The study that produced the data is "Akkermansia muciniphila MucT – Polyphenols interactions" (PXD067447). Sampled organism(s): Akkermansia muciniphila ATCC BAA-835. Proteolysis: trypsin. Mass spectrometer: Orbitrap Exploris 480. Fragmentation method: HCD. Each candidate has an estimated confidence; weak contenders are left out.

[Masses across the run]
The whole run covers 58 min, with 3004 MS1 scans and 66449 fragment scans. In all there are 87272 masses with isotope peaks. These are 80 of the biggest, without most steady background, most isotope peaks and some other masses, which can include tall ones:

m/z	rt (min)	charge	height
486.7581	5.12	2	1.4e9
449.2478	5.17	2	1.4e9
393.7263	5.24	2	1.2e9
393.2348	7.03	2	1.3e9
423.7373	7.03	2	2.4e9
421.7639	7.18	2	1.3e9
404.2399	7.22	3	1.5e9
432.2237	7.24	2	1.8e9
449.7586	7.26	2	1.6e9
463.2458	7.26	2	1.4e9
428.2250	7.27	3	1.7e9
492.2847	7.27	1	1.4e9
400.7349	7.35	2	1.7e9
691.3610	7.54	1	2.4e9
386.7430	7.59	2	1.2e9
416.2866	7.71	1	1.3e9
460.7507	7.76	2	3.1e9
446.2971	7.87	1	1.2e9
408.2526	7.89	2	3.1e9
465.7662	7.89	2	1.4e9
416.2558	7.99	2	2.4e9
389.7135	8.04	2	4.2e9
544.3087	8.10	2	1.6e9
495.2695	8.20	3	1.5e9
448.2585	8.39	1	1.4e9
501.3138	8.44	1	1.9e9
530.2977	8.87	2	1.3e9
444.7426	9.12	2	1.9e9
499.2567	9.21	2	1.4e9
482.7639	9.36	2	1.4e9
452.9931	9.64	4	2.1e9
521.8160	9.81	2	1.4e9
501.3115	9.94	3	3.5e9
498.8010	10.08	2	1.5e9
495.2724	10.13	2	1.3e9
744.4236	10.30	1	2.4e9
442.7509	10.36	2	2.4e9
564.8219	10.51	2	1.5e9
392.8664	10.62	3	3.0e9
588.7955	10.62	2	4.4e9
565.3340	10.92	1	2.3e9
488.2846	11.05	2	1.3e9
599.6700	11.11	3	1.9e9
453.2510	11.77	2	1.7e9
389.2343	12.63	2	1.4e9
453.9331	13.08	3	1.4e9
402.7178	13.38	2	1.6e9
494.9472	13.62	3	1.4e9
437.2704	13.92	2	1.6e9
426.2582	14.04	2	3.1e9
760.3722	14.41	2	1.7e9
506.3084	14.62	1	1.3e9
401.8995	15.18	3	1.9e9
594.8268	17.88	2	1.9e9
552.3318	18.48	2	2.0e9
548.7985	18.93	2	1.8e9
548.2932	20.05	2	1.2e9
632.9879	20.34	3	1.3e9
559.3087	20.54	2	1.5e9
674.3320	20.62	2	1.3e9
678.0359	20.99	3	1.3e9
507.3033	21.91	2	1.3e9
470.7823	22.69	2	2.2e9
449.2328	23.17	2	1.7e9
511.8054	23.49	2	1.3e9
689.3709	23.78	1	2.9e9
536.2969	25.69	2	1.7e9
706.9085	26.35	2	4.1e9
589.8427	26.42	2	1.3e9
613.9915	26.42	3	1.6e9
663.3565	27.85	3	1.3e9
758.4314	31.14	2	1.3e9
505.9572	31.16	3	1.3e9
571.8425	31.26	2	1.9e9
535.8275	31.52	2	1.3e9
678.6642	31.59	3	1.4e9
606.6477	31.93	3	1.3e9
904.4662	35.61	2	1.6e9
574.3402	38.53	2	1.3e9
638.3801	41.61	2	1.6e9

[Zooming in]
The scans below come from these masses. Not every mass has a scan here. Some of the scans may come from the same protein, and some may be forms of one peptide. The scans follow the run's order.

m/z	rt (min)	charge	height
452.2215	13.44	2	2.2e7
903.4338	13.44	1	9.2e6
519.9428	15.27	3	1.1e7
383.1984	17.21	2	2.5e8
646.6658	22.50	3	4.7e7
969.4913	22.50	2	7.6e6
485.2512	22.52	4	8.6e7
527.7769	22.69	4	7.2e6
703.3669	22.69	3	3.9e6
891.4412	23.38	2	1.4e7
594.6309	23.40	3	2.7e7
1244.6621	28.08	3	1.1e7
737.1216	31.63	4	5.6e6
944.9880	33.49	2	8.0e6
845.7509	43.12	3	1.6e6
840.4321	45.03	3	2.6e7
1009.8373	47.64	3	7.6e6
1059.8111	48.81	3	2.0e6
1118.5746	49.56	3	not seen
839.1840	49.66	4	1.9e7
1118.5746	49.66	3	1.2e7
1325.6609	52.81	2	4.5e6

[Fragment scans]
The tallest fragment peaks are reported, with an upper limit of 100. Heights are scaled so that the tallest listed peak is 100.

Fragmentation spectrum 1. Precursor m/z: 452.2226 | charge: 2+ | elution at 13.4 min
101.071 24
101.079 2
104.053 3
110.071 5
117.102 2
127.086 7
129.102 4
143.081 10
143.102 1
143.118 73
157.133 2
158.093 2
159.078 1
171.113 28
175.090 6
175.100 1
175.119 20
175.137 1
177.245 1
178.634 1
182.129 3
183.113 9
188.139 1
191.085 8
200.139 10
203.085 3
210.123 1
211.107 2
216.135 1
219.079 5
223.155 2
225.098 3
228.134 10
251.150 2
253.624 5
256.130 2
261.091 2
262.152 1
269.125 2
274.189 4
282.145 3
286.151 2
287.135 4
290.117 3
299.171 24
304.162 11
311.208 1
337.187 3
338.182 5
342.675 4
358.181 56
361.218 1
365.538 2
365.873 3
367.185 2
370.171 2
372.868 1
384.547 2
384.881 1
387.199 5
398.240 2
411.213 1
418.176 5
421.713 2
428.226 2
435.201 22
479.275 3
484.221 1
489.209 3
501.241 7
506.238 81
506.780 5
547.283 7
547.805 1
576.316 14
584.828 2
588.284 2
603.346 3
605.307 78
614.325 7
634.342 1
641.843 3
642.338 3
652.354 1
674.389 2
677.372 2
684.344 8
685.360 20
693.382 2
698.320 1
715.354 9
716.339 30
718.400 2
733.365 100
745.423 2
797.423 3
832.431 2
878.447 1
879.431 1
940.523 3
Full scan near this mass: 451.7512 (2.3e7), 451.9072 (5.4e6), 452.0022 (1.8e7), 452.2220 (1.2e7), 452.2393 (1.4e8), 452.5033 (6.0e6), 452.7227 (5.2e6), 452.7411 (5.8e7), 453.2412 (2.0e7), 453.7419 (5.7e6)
Hits:
1. SMALNPDR (confidence 90%)
Source protein: Non-specific serine/threonine protein kinase (Amuc_1769, B2UMN1)
Annotation:
Imm-M: 104.053
y1-NH3: 158.093
y1: 175.119
a2: 191.085
b2: 219.079
b3: 290.117
y3-NH3: 370.171
y3: 387.199
y4: 501.241
y5: 614.325
y6: 685.360
Likely also present: AVQVAMER (2+), giving b2 171.113, b3 299.171, y2 304.162, b4 398.240, y3 435.201, y4 506.238, y5 605.307, y6 733.365, y7 832.431

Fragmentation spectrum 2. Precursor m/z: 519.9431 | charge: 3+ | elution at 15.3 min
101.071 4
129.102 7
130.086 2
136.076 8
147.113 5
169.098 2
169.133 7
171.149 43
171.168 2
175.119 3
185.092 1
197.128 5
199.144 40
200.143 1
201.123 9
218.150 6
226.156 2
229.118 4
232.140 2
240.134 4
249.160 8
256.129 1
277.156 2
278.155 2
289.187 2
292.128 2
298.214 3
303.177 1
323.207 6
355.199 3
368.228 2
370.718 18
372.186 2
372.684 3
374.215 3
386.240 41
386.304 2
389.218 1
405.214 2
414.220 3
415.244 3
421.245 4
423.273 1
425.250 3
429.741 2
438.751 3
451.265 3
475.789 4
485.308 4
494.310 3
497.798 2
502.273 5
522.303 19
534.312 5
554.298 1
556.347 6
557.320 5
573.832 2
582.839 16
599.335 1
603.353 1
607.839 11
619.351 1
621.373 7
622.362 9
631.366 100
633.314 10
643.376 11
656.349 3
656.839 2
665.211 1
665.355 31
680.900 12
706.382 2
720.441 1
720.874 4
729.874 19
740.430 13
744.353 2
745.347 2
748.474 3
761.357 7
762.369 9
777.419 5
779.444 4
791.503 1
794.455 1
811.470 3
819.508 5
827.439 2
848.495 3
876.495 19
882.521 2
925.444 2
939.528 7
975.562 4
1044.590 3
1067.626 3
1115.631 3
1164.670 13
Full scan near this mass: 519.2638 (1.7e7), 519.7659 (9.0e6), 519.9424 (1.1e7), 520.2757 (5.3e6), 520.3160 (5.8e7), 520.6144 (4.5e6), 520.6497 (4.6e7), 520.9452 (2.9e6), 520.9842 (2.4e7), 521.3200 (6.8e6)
Hits:
1. VEDTYGVHRVNLR (confidence 75%)
Source protein: Non-specific serine/threonine protein kinase (Amuc_1769, B2UMN1), if the peptide is right
Annotation:
Imm-Y: 136.076
y1: 175.119
a2: 201.123
b2: 229.118
y8^2+: 475.789
y9^2+: 557.320
y10-NH3^2+: 599.335
y10^2+: 607.839
y11-H2O^2+: 656.349
y11-NH3^2+: 656.839
y11^2+: 665.355
y12-H2O^2+: 720.874
y12^2+: 729.874
Likely also present: VVVPPKGAAPSAVPAAK (3+), giving y1 147.113, b2 199.144, y2 218.150, y3 289.187, b3 298.214, y4 386.240, y5 485.308, y6 556.347, y7 643.376, y8 740.430, b8 748.474, y9 811.470, b9 819.508, y11 939.528, y12 1067.626, y13 1164.670

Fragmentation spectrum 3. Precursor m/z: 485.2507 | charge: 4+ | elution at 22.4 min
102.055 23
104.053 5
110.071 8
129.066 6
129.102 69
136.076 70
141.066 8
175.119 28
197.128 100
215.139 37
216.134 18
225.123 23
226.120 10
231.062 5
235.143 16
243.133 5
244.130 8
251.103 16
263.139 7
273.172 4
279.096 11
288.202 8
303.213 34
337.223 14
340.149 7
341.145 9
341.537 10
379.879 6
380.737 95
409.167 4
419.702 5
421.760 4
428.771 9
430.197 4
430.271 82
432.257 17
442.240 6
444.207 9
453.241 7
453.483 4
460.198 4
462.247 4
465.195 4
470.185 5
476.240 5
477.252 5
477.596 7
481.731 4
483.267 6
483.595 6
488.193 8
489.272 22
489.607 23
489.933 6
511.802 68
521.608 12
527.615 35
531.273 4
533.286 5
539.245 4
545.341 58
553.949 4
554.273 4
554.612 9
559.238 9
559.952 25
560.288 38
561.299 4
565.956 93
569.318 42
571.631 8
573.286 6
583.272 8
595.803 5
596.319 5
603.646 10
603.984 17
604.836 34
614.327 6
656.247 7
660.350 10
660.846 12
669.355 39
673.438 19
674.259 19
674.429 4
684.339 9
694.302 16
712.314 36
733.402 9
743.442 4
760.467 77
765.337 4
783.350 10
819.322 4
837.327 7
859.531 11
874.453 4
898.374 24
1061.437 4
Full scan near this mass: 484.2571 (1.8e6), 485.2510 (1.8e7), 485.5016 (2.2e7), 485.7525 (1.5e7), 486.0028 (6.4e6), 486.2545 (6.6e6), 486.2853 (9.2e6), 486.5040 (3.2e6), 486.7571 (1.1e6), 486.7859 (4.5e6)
Hits:
1. ELDDKEADYVSKLEKR (confidence 99%)
Source protein: Non-specific serine/threonine protein kinase (Amuc_1769, B2UMN1)
Annotation:
a1: 102.055
Imm-Y: 136.076
y1: 175.119
a2: 215.139
int. SK: 216.134
b2-H2O: 225.123
int. DD: 231.062
int. YV-CO: 235.143
b2: 243.133
int. DK: 244.130
int. DY-CO: 251.103
int. YV: 263.139
y4^2+: 273.172
int. DY: 279.096
y2: 303.213
y5^2+: 337.223
b3-H2O: 340.149
y8^3+: 341.537
y9^3+: 379.879
y6^2+: 380.737
y7-NH3^2+: 421.760
y7^2+: 430.271
y3: 432.257
int. DKEA: 444.207
int. DYVS: 465.195
y12^3+: 489.272
y12^3+ isotope: 489.607
y8^2+: 511.802
y13^3+: 527.615
y4: 545.341
y14^3+: 565.956
y9^2+: 569.318
b5-H2O: 583.272
y10-NH3^2+: 596.319
y15^3+: 603.646
y15^3+ isotope: 603.984
y10^2+: 604.836
y11-H2O^2+: 660.350
y11-NH3^2+: 660.846
y11^2+: 669.355
y5: 673.438
b6-H2O: 712.314
y12^2+: 733.402
y6-NH3: 743.442
y6: 760.467
b7-H2O: 783.350
y7: 859.531
b8-H2O: 898.374
b9-H2O: 1061.437

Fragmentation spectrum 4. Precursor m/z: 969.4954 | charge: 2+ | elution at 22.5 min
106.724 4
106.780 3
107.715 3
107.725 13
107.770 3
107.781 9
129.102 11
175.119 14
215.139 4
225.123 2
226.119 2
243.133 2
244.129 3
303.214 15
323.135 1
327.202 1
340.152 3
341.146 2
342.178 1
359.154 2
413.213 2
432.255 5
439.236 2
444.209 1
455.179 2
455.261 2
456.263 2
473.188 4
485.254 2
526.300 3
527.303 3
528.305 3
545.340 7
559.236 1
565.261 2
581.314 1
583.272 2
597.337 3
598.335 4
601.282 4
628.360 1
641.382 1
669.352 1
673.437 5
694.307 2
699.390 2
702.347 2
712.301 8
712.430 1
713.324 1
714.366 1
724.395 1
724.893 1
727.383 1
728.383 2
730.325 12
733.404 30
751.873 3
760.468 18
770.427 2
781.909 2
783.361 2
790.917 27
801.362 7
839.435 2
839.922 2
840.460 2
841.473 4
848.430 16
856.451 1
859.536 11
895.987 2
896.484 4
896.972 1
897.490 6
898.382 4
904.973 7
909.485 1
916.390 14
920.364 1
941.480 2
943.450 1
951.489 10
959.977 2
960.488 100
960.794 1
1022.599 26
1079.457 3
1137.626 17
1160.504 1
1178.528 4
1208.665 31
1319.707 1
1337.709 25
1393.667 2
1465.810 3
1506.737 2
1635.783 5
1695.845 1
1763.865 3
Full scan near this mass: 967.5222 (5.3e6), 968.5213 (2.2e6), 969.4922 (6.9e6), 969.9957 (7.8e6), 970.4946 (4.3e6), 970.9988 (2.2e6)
Same neutral mass as scan 3, in a different charge state and at about the same time. Recurring here: that scan's y2, y3, y4, y5, y6, y7, y11^2+ and y12^2+.
Hits:
1. ELDDKEADYVSKLEKR (confidence 99%)
Source protein: Non-specific serine/threonine protein kinase (Amuc_1769, B2UMN1)
Annotation:
y1: 175.119
a2: 215.139
b2-H2O: 225.123
b2: 243.133
int. DK: 244.129
y2: 303.214
b3-H2O: 340.152
int. DDK: 359.154
y3: 432.255
int. DKEA: 444.209
b4-H2O: 455.179
b4: 473.188
y4: 545.340
b5-H2O: 583.272
b5: 601.282
y11^2+: 669.352
y5: 673.437
y12-H2O^2+: 724.395
y12-NH3^2+: 724.893
b6: 730.325
y12^2+: 733.404
y6: 760.468
y13-H2O^2+: 781.909
y13^2+: 790.917
b7: 801.362
y14-NH3^2+: 839.922
y14^2+: 848.430
y7: 859.536
b8-H2O: 898.382
y15^2+: 904.973
b8: 916.390
precursor-H2O^2+: 960.488
y8: 1022.599
b9: 1079.457
y9: 1137.626
b10-H2O: 1160.504
b10: 1178.528
y10: 1208.665
y11-H2O: 1319.707
y11: 1337.709
y12: 1465.810
b13: 1506.737
b14: 1635.783
y14: 1695.845
b15: 1763.865

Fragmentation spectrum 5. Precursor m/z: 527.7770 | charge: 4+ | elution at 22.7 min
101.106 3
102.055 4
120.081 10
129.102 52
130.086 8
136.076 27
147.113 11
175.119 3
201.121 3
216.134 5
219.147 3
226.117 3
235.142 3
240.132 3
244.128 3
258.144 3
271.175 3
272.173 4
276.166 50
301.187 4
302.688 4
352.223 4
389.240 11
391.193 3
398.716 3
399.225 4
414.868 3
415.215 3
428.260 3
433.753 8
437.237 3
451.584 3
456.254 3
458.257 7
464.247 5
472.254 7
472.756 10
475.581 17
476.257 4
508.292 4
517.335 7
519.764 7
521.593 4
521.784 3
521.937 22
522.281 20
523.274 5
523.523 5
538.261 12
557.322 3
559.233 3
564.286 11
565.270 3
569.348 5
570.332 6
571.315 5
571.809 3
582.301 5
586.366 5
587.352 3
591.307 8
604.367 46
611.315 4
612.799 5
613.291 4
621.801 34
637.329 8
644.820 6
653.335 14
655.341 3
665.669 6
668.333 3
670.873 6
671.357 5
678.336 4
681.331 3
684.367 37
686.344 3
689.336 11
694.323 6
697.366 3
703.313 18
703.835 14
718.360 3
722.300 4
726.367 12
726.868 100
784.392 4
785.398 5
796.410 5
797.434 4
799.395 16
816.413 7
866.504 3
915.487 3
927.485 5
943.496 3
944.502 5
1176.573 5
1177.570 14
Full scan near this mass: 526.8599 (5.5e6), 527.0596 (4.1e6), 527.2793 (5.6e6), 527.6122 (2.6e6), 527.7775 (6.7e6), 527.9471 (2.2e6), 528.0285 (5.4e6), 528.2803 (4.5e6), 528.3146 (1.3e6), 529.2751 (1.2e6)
Hits:
1. LGRELDDKEADYVSKLEK (confidence 99%)
Source protein: Non-specific serine/threonine protein kinase (Amuc_1769, B2UMN1)
Annotation:
Imm-K: 101.106
Imm-E: 102.055
y1-H2O: 129.102
y1-NH3: 130.086
Imm-Y: 136.076
y1: 147.113
int. SK: 216.134
int. DK: 244.128
y2-H2O: 258.144
b5-H2O^2+: 276.166
y5^2+: 302.688
y6^2+: 352.223
y3: 389.240
b7-H2O^2+: 391.193
b11^3+: 414.868
a4: 428.260
y7^2+: 433.753
y11^3+: 437.237
b4: 456.254
b8^2+: 464.247
y12^3+: 475.581
y4: 517.335
b9-H2O^2+: 519.764
precursor-H2O^4+: 523.274
precursor-NH3^4+: 523.523
b10^2+: 564.286
b5: 569.348
y10-H2O^2+: 582.301
y10^2+: 591.307
y5: 604.367
b11-H2O^2+: 612.799
b11-NH3^2+: 613.291
b11^2+: 621.801
y17^3+: 665.669
b6: 684.367
b12-H2O^2+: 694.323
b7: 799.395
y7: 866.504
b8: 927.485
Likely also present: KPERGEVFVFDTR (3+), giving y1 175.119, y4 538.261, y5 637.329, b6 697.366, b8 943.496

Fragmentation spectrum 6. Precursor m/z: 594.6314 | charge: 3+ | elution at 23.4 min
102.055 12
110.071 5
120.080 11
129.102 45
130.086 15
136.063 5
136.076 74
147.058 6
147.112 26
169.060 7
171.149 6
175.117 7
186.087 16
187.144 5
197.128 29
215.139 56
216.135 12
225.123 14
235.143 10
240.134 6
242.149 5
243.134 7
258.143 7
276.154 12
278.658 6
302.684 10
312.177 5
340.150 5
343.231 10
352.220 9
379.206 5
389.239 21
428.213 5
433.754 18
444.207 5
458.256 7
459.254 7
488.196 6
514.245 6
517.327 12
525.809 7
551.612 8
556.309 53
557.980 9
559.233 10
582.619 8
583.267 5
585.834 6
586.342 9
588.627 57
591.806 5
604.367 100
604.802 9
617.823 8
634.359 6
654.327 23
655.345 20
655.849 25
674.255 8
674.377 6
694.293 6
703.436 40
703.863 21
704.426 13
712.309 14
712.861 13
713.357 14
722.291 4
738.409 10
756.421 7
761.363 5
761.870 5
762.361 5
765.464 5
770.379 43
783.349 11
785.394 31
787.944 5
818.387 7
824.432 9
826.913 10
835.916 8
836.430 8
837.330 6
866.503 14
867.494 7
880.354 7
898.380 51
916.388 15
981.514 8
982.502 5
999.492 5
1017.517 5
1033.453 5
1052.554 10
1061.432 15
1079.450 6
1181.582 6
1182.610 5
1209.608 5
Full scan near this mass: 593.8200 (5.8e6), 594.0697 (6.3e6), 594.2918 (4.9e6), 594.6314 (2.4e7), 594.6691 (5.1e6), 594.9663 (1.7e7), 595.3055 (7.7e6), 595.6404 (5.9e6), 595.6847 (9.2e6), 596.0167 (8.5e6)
Relative to scan 3, the neutral mass is about 156.10 Da lighter. The peaks in common include scan 3's b2. Shifted by that mass: scan 3's y2 to 147.112 (y1 here), y3 to 276.154 (y2 here), y4 to 389.239 (y3 here), y5 to 517.327 (y4 here), y6 to 604.367 (y5 here).
Hits:
1. ELDDKEADYVSKLEK (confidence 99%)
Source protein: Non-specific serine/threonine protein kinase (Amuc_1769, B2UMN1)
Annotation:
a1: 102.055
y1-H2O: 129.102
y1-NH3: 130.086
Imm-Y: 136.076
y1: 147.112
a2: 215.139
int. SK: 216.135
b2-H2O: 225.123
b2: 243.134
y2-H2O: 258.143
y2: 276.154
y5^2+: 302.684
b3-H2O: 340.150
y6^2+: 352.220
y3: 389.239
y7^2+: 433.754
int. DKEA: 444.207
int. SKLE: 458.256
int. DDKE: 488.196
y4: 517.327
y14^3+: 551.612
b5-H2O: 583.267
precursor-H2O^3+: 588.627
y5: 604.367
y11^2+: 655.345
y11^2+ isotope: 655.849
y6: 703.436
y12-H2O^2+: 703.863
b6-H2O: 712.309
y12^2+: 712.861
y12^2+ isotope: 713.357
y13-H2O^2+: 761.363
y13-NH3^2+: 761.870
y13^2+: 770.379
b7-H2O: 783.349
b14^2+: 818.387
y14^2+: 826.913
y7: 866.503
b8-H2O: 898.380
b8: 916.388
y8: 981.514
y9: 1052.554
b9-H2O: 1061.432
b9: 1079.450
y10: 1181.582
Likely also present: IQKNPALFNSLPPSQK (3+), giving b2 242.149, y4 459.254, y5 556.309, y7 756.421, b7 765.464

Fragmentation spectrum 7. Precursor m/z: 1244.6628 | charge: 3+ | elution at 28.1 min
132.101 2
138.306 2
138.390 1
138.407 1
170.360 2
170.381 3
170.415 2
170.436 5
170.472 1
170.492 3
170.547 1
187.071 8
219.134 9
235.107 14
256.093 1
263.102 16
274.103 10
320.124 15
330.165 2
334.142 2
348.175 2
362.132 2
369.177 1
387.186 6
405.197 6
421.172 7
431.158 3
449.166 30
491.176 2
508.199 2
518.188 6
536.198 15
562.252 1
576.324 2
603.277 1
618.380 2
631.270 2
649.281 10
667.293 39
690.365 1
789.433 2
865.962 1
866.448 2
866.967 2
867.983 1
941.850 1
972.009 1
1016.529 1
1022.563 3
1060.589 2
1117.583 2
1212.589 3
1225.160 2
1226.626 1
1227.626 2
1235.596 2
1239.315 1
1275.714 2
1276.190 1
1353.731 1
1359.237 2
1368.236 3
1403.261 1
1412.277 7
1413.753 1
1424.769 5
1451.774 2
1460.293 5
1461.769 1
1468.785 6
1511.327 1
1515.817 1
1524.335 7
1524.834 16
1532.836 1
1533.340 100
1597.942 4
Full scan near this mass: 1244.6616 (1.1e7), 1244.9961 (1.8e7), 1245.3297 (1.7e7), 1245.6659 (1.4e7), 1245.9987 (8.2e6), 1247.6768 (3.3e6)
Hits: unassigned

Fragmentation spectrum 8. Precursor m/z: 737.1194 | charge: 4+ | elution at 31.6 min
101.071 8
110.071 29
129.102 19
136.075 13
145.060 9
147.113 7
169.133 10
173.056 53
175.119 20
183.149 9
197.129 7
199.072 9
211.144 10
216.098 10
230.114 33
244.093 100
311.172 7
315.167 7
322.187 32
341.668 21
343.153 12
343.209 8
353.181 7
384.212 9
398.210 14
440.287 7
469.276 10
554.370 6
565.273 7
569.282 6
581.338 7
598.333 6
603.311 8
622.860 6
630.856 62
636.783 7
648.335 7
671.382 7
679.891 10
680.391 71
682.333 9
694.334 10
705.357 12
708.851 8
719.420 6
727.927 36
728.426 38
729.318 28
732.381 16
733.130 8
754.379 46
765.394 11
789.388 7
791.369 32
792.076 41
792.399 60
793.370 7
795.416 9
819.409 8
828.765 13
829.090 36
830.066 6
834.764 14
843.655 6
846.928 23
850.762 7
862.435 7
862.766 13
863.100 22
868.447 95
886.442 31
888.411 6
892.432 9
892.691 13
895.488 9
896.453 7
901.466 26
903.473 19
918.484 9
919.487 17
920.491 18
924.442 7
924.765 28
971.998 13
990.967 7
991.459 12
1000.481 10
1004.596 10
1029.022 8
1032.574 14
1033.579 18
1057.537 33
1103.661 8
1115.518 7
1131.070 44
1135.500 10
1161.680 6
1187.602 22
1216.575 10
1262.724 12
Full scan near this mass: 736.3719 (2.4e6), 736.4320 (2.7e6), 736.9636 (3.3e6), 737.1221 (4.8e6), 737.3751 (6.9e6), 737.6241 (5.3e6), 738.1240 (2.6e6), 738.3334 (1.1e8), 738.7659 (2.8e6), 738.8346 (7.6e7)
Hits:
1. DGAVTQIFGNHLYIQGRVEDTYGVHR (confidence 99%)
Source protein: Non-specific serine/threonine protein kinase (Amuc_1769, B2UMN1)
Annotation:
Imm-Q: 101.071
Imm-H: 110.071
Imm-Y: 136.075
a2: 145.060
b2: 173.056
y1: 175.119
a3: 216.098
b3: 244.093
y16^3+: 648.335
y18^3+: 705.357
b13^2+: 708.851
y6: 732.381
y19^3+: 754.379
b14^2+: 765.394
y20^3+: 792.076
y21^3+: 834.764
y14^2+: 846.928
y22^3+: 868.447
y23^3+: 901.466
y15^2+: 903.473
y16^2+: 971.998
y17^2+: 1029.022
y18^2+: 1057.537
y19^2+: 1131.070
y20^2+: 1187.602
Likely also present: IPVYAHNIPDDQIYRPSAWGLHGTADPEGADFR (5+), giving b2 211.144, y2 322.187, y5 565.273, y7 791.369, b7 795.416, y11 1135.500

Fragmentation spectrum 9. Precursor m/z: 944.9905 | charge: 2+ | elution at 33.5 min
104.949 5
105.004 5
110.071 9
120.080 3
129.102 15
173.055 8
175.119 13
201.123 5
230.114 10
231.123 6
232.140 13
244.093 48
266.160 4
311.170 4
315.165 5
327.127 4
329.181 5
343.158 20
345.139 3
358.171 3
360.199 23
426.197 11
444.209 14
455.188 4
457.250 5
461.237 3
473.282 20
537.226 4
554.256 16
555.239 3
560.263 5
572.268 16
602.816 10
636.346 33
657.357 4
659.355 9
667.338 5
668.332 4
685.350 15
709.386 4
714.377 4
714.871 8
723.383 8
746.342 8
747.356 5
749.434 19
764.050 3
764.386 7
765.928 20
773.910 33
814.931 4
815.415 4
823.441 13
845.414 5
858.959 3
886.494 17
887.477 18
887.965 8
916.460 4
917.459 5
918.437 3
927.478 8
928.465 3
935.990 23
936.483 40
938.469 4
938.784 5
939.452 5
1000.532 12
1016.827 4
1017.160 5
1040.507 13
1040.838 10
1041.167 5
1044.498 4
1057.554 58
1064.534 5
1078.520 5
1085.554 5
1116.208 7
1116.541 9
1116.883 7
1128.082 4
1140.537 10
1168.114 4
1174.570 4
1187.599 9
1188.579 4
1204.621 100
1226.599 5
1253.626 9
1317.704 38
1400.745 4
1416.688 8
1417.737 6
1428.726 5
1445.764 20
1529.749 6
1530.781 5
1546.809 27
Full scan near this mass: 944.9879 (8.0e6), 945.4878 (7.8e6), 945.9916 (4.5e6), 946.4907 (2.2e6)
Compared with scan 8, the neutral mass is about 1056.48 Da lighter. Shared peaks include that scan's b2, b3 and y1. Shifted by that mass, divided by the ion's charge: that scan's y19^2+ to 602.816 (y10^2+ here), y20^2+ to 659.355 (y11^2+ here).
Hits:
1. DGAVTQIFGNHLYIQGR (confidence 99%)
Source protein: Non-specific serine/threonine protein kinase (Amuc_1769, B2UMN1)
Annotation:
Imm-H: 110.071
Imm-F: 120.080
b2: 173.055
y1: 175.119
int. VT: 201.123
int. TQ: 230.114
y2: 232.140
b3: 244.093
int. VTQ-H2O: 311.170
a4: 315.165
int. VTQ: 329.181
b4: 343.158
y3: 360.199
b5-H2O: 426.197
b5: 444.209
y4: 473.282
b6-H2O: 554.256
b6-NH3: 555.239
b6: 572.268
y10^2+: 602.816
y5: 636.346
a7: 657.357
y11^2+: 659.355
b7-H2O: 667.338
b7: 685.350
y12-NH3^2+: 714.871
y12^2+: 723.383
y6: 749.434
y13^2+: 773.910
y14-NH3^2+: 814.931
y14^2+: 823.441
y15^2+: 858.959
y7: 886.494
y16^2+: 887.477
y8: 1000.532
y9: 1057.554
b11: 1140.537
y10-NH3: 1187.599
y10: 1204.621
b12: 1253.626
y11: 1317.704
b13: 1416.688
y12-NH3: 1428.726
y12: 1445.764
y13: 1546.809

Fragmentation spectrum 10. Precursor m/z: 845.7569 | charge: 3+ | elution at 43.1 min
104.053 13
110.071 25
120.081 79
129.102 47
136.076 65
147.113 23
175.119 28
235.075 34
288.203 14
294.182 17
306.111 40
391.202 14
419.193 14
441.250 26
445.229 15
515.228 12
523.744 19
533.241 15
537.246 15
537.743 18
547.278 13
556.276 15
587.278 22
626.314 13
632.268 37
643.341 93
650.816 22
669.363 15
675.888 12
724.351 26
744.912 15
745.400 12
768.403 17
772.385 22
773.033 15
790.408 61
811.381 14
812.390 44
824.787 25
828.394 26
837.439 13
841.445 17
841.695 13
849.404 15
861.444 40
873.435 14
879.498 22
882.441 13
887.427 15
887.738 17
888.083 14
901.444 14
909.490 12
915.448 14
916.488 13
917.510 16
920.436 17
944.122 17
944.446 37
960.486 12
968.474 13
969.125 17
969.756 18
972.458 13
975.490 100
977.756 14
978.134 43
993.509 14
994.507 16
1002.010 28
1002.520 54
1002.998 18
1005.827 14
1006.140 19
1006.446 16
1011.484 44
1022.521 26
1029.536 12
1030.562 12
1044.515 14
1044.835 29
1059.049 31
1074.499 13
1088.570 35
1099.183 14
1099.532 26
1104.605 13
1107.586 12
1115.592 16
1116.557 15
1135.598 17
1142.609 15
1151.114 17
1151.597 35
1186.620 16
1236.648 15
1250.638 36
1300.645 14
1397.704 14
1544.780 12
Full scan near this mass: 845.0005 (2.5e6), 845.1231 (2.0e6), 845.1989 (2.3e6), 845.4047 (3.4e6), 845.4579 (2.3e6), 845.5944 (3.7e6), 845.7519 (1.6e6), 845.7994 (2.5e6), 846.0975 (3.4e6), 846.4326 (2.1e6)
Hits:
1. SM(+15.99)ALNPDRATLNFLNAFPEEIR (confidence 90%)
Source protein: Non-specific serine/threonine protein kinase (Amuc_1769, B2UMN1)
Annotation:
Imm-M: 104.053
Imm-F: 120.081
y1: 175.119
b2: 235.075
y2: 288.203
b3: 306.111
a4: 391.202
b4: 419.193
b5-H2O: 515.228
b5: 533.241
b10^2+: 537.246
b10^2+ isotope: 537.743
y5-NH3: 626.314
y5: 643.341
b12^2+: 650.816
b13^2+: 724.351
y6-H2O: 772.385
y6: 790.408
y7: 861.444
b16^2+: 873.435
b9: 972.458
y8: 975.490
y17-NH3^2+: 993.509
y17^2+: 1002.010
y17^2+ isotope: 1002.520
y18^2+: 1059.049
y9: 1088.570
y19^2+: 1115.592
y20-NH3^2+: 1142.609
y20^2+: 1151.114
b12: 1300.645

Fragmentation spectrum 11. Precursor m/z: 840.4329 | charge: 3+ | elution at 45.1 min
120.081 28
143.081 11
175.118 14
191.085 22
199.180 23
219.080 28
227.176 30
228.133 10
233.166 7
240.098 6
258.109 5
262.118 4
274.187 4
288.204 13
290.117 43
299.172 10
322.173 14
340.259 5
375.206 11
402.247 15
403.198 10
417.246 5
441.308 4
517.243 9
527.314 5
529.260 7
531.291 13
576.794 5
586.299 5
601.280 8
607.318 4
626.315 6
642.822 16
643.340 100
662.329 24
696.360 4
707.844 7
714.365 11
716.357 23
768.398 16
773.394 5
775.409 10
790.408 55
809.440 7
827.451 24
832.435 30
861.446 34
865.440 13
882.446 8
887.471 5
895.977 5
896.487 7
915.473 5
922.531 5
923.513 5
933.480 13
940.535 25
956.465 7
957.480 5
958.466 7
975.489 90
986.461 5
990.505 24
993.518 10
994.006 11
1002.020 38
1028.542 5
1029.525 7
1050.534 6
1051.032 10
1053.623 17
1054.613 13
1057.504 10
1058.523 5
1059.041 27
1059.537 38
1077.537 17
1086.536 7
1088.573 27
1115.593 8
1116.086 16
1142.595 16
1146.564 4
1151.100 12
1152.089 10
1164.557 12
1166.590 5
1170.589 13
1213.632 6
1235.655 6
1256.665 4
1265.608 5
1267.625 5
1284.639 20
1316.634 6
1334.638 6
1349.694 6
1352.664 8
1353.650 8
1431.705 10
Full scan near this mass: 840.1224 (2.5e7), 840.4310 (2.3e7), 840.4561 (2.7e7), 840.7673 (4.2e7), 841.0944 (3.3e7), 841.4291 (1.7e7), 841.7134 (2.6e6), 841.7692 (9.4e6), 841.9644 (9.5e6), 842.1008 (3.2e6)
Relative to scan 10, this peptide measures about 15.97 Da lighter. Recurring here: scan 10's y6, y7, y8, y9, y17^2+, y18^2+, y19^2+ and y20^2+. Moved by the same mass, divided by the ion's charge: scan 10's b9 to 956.465, b10^2+ to 529.260, b12^2+ to 642.822, b13^2+ to 716.357, b16^2+ to 865.440.
Hits:
1. SMALNPDRATLNFLNAFPEEIR (confidence 99%)
Source protein: Non-specific serine/threonine protein kinase (Amuc_1769, B2UMN1)
Annotation:
Imm-F: 120.081
y1: 175.118
a2: 191.085
b2: 219.080
int. LN: 228.133
a3: 262.118
y2: 288.204
b3: 290.117
int. ALN: 299.172
y5^2+: 322.173
a4: 375.206
b4: 403.198
y3: 417.246
b5: 517.243
b10^2+: 529.260
b11-H2O^2+: 576.794
y5-NH3: 626.315
b12^2+: 642.822
y5: 643.340
b13-NH3^2+: 707.844
b13^2+: 716.357
y6: 790.408
y7: 861.446
b16^2+: 865.440
y15-NH3^2+: 887.471
y15^2+: 895.977
y15^2+ isotope: 896.487
b9: 956.465
y8-H2O: 957.480
y8-NH3: 958.466
y8: 975.489
y17-NH3^2+: 993.518
y17^2+: 1002.020
y18-NH3^2+: 1050.534
y18-NH3^2+ isotope: 1051.032
b10: 1057.504
y18^2+: 1059.041
y18^2+ isotope: 1059.537
y9: 1088.573
y19^2+: 1115.593
y19^2+ isotope: 1116.086
y20-NH3^2+: 1142.595
y20^2+: 1151.100
b21-NH3^2+: 1164.557
b11: 1170.589
y10: 1235.655
b12-NH3: 1267.625
b12: 1284.639
y11: 1349.694
b13: 1431.705
Likely also present: ILLTEQEILLSTSSGTGLMEGAVR (3+), giving b2 227.176, y2 274.187, b3 340.259, y4 402.247, b4 441.308, y5 531.291, y6 662.329, y7 775.409, b7 827.451, y8 832.435, y9 933.480, b8 940.535, y10 990.505, b9 1053.623, y11 1077.537, y13 1265.608

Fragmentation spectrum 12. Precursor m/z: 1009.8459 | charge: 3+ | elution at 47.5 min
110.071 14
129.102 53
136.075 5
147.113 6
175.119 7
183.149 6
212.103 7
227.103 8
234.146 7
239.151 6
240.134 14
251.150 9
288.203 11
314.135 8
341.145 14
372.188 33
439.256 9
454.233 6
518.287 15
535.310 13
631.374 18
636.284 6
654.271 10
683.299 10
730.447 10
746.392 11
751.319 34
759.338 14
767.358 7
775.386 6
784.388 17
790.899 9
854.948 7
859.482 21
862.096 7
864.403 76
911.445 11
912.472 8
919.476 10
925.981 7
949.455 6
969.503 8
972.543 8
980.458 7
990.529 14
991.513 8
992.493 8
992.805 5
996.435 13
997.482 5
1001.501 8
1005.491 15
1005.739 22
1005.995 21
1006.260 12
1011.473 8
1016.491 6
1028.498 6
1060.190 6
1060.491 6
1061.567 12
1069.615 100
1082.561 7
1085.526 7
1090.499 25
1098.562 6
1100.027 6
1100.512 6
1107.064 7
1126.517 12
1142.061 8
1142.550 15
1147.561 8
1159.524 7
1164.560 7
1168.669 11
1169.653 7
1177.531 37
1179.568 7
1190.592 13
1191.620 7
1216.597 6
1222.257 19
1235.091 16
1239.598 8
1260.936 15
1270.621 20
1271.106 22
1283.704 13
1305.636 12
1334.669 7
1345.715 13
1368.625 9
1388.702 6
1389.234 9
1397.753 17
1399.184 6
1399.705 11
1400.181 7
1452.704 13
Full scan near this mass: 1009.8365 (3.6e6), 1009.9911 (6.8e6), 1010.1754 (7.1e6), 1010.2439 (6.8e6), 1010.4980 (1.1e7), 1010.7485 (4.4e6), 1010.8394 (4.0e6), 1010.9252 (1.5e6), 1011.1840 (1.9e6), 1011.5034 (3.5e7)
Hits:
1. MYRGQDLPESPNELNDVPLLDILEEK (confidence 90%)
Source protein: Non-specific serine/threonine protein kinase (Amuc_1769, B2UMN1)
Annotation:
y1-H2O: 129.102
Imm-Y: 136.075
y1: 147.113
int. PES: 314.135
int. PNE: 341.145
int. PLLD: 439.256
y4: 518.287
y9^2+: 535.310
y5: 631.374
b5: 636.284
int. PESPNE: 654.271
int. PNELND: 683.299
y6: 746.392
b6: 751.319
b13^2+: 759.338
y7: 859.482
b7: 864.403
y16^2+: 925.981
y17^2+: 969.503
y8: 972.543
y9: 1069.615
y19^2+: 1082.561
b9: 1090.499
b10-H2O: 1159.524
y10: 1168.669
b10: 1177.531
y11: 1283.704
y12: 1397.753

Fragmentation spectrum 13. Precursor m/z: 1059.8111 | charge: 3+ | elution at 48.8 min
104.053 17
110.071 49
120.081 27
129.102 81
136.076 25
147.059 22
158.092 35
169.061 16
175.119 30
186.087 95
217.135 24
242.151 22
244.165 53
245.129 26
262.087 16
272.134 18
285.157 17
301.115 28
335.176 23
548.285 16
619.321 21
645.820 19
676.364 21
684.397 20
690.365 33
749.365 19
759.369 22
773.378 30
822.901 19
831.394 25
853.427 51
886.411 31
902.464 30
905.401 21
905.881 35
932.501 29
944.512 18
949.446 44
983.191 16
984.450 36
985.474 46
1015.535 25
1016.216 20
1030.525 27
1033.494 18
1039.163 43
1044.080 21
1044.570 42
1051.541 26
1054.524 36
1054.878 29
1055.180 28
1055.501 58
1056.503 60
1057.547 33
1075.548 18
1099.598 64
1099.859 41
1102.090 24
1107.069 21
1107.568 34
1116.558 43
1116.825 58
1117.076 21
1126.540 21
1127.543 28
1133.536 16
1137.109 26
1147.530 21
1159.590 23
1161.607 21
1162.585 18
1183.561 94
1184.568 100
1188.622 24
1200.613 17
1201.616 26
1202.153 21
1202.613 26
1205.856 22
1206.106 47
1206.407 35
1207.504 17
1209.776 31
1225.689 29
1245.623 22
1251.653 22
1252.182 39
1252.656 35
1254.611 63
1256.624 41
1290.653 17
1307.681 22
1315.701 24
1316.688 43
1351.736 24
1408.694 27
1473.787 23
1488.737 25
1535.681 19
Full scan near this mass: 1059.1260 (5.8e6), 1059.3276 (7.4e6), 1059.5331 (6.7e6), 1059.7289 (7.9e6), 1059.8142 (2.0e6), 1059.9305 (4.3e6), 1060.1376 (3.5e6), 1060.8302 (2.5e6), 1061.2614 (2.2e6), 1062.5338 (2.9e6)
Hits:
1. LQGNRWFGACSTEDEDLAGAAMYAAMLER selected as M+1 (confidence 99%)
Source protein: Non-specific serine/threonine protein kinase (Amuc_1769, B2UMN1)
Annotation:
Imm-M: 104.053
Imm-F: 120.081
Imm-Y: 136.076
y1-NH3: 158.092
y1: 175.119
b2: 242.151
int. ACS: 262.087
b5^2+: 285.157
y4: 548.285
y5: 619.321
y6: 690.365
y7: 853.427
b7: 902.464
y8: 984.450
b9: 1030.525
y9: 1055.501
y9 isotope: 1056.503
y10: 1126.540
y10 isotope: 1127.543
b10: 1133.536
y11: 1183.561
y11 isotope: 1184.568
y12: 1254.611

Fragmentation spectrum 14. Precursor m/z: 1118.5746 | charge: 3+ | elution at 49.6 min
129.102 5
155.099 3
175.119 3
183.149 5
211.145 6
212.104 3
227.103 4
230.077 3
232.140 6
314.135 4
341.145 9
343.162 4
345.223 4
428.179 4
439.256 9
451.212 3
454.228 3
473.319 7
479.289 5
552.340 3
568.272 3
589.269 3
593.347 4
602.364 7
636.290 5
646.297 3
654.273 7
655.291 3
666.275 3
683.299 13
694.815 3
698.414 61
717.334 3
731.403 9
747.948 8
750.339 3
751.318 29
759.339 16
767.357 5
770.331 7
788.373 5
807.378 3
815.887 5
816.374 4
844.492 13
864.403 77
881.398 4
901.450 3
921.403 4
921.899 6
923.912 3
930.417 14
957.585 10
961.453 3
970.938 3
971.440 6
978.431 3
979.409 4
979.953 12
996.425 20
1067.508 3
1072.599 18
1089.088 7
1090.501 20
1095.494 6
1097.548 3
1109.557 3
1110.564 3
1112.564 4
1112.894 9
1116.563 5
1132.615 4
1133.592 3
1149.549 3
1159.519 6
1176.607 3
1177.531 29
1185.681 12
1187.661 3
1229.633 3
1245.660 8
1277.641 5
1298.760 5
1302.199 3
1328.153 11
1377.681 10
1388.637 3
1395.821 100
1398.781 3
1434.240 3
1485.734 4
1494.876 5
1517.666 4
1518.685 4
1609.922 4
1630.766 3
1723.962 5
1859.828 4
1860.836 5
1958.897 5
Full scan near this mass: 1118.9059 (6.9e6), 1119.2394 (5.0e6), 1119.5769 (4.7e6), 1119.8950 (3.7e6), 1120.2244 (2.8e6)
Against scan 12, the neutral mass is about 326.19 Da heavier. Shared peaks include scan 12's b5, b6, b7, b9, b10 and b13^2+. Shifted by that mass, divided by the ion's charge: that scan's y4 to 844.492 (y7 here), y6 to 1072.599 (y9 here), y7 to 1185.681 (y10 here), y9 to 1395.821 (y12 here), y9^2+ to 698.414 (y12^2+ here).
Hits:
1. MYRGQDLPESPNELNDVPLLDILEEKLGR (confidence 99%)
Source protein: Non-specific serine/threonine protein kinase (Amuc_1769, B2UMN1)
Annotation:
y1: 175.119
int. LP-CO: 183.149
int. LP: 211.145
int. PN: 212.104
int. PE: 227.103
int. ND: 230.077
y2: 232.140
int. PES: 314.135
int. PNE: 341.145
int. LND: 343.162
y3: 345.223
int. ESPN: 428.179
int. PLLD: 439.256
b3: 451.212
int. QDLP: 454.228
y4: 473.319
y8^2+: 479.289
int. PLLDI: 552.340
int. PNELN: 568.272
b10^2+: 589.269
y10^2+: 593.347
y5: 602.364
b5: 636.290
int. PESPNE: 654.273
int. PNELND: 683.299
b12^2+: 694.815
y12^2+: 698.414
y6: 731.403
y13^2+: 747.948
b13-H2O^2+: 750.339
b6: 751.318
b13^2+: 759.339
b14-NH3^2+: 807.378
b14^2+: 815.887
y7: 844.492
b7: 864.403
b16-H2O^2+: 921.403
b16-NH3^2+: 921.899
b16^2+: 930.417
y8: 957.585
b8: 961.453
b17-H2O^2+: 970.938
b17-NH3^2+: 971.440
b17^2+: 979.953
y9: 1072.599
y19^2+: 1089.088
b9: 1090.501
precursor-H2O^3+: 1112.564
precursor-NH3^3+: 1112.894
y20^2+: 1132.615
b10-H2O: 1159.519
b10: 1177.531
y10: 1185.681
y22^2+: 1245.660
y11: 1298.760
y23^2+: 1302.199
b12: 1388.637
y12: 1395.821
y13: 1494.876
b13: 1517.666
y14: 1609.922
b14: 1630.766
y15: 1723.962
b16: 1859.828
b16 isotope: 1860.836
b17: 1958.897
Likely also present: LSDACIVTSDNPRSEEPLSIISQIAAGMPEGR (3+), giving y6 646.297, y7 717.334, y8 788.373, y9 901.450, y12 1229.633

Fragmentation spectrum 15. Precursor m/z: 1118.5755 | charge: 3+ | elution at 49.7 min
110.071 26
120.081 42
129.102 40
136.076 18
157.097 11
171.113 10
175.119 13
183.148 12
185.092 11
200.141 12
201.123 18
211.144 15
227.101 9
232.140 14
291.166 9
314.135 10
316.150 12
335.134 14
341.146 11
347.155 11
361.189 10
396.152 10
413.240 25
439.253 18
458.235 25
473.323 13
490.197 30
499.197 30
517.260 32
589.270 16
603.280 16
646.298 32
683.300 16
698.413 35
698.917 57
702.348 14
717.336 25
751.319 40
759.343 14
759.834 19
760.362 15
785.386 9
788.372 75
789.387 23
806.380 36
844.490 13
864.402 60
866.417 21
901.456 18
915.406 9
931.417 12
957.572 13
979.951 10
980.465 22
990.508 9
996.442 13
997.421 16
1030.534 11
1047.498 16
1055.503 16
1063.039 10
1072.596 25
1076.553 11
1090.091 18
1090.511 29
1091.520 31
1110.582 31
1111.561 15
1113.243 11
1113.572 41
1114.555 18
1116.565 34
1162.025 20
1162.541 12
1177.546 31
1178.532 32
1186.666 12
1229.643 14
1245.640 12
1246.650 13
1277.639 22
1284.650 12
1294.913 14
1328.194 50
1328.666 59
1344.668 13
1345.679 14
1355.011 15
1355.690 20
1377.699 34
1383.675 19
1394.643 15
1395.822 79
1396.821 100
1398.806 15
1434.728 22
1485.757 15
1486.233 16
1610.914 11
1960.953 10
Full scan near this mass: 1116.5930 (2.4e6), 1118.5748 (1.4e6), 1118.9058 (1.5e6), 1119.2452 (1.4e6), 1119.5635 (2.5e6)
Same precursor as scan 14 and at about the same time. The peaks in common include that scan's y1, y2, y4, y7, y8, y9, y12 and y12^2+.
Hits:
1. MYRGQDLPESPNELNDVPLLDILEEKLGR (confidence 90%)
Source protein: Non-specific serine/threonine protein kinase (Amuc_1769, B2UMN1)
Annotation:
Imm-Y: 136.076
y1: 175.119
y2: 232.140
y4: 473.323
b10^2+: 589.270
y12^2+: 698.413
y12^2+ isotope: 698.917
b6: 751.319
b13^2+: 759.343
y7: 844.490
b7: 864.402
y8: 957.572
b17^2+: 979.951
y9: 1072.596
b9: 1090.511
b9 isotope: 1091.520
b10: 1177.546
y12: 1395.822
y12 isotope: 1396.821
Likely also present: LSDACIVTSDNPRSEEPLSIISQIAAGMPEGR (3+), giving b2 201.123, b3 316.150, y4 458.235, b5 490.197, b6 603.280, y6 646.298, b7 702.348, y7 717.336, y8 788.372, y9 901.456

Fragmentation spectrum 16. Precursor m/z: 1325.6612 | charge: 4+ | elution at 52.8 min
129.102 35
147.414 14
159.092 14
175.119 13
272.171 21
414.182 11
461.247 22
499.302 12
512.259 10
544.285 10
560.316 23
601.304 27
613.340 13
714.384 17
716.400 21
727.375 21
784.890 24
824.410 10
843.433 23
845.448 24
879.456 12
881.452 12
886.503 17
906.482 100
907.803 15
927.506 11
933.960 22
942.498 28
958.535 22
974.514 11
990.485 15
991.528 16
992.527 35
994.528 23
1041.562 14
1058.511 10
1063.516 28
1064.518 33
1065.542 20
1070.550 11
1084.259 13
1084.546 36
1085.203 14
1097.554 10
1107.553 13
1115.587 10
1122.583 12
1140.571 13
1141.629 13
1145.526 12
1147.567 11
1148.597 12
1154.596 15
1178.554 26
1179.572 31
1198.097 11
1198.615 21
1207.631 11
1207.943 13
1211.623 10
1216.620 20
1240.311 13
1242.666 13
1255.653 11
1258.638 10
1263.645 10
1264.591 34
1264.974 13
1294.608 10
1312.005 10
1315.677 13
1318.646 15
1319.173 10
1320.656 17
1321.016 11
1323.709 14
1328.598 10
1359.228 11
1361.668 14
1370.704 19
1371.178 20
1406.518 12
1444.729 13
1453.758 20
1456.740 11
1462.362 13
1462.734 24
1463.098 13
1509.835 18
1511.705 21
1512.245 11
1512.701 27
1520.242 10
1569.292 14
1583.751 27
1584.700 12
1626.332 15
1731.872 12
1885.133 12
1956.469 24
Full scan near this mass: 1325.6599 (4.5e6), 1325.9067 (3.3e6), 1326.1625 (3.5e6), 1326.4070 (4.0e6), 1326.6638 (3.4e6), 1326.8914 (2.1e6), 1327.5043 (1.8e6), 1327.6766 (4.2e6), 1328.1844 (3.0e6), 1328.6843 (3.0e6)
Hits: unidentified

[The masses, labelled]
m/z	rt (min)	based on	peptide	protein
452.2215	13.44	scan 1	SMALNPDR	Non-specific serine/threonine protein kinase (B2UMN1)
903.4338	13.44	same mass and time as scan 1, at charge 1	SMALNPDR	Non-specific serine/threonine protein kinase (B2UMN1)
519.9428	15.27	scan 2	VEDTYGVHRVNLR (uncertain)	Non-specific serine/threonine protein kinase (B2UMN1), if the peptide is right
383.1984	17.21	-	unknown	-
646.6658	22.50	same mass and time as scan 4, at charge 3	ELDDKEADYVSKLEKR	Non-specific serine/threonine protein kinase (B2UMN1)
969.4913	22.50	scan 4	ELDDKEADYVSKLEKR	Non-specific serine/threonine protein kinase (B2UMN1)
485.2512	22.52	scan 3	ELDDKEADYVSKLEKR	Non-specific serine/threonine protein kinase (B2UMN1)
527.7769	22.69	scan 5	LGRELDDKEADYVSKLEK	Non-specific serine/threonine protein kinase (B2UMN1)
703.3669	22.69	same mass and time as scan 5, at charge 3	LGRELDDKEADYVSKLEK	Non-specific serine/threonine protein kinase (B2UMN1)
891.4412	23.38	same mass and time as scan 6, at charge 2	ELDDKEADYVSKLEK	Non-specific serine/threonine protein kinase (B2UMN1)
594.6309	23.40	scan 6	ELDDKEADYVSKLEK	Non-specific serine/threonine protein kinase (B2UMN1)
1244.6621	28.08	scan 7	unknown	-
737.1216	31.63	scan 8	DGAVTQIFGNHLYIQGRVEDTYGVHR	Non-specific serine/threonine protein kinase (B2UMN1)
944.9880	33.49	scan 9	DGAVTQIFGNHLYIQGR	Non-specific serine/threonine protein kinase (B2UMN1)
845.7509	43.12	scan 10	SM(+15.99)ALNPDRATLNFLNAFPEEIR	Non-specific serine/threonine protein kinase (B2UMN1)
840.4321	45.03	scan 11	SMALNPDRATLNFLNAFPEEIR	Non-specific serine/threonine protein kinase (B2UMN1)
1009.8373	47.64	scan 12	MYRGQDLPESPNELNDVPLLDILEEK	Non-specific serine/threonine protein kinase (B2UMN1)
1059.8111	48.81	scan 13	LQGNRWFGACSTEDEDLAGAAMYAAMLER selected as M+1	Non-specific serine/threonine protein kinase (B2UMN1)
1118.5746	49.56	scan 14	MYRGQDLPESPNELNDVPLLDILEEKLGR	Non-specific serine/threonine protein kinase (B2UMN1)
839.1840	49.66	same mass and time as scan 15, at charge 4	MYRGQDLPESPNELNDVPLLDILEEKLGR	Non-specific serine/threonine protein kinase (B2UMN1)
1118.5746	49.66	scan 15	MYRGQDLPESPNELNDVPLLDILEEKLGR	Non-specific serine/threonine protein kinase (B2UMN1)
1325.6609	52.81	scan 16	unknown	-

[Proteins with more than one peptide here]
- Scans 1, 3, 4, 5, 6, 8, 9, 10, 11, 12, 13, 14 and 15: 10 peptides of Non-specific serine/threonine protein kinase (Amuc_1769, B2UMN1). These scans cover residues 2-23, 32-57 and 62-135 of its 1171 residues. Scan 2 may belong here too.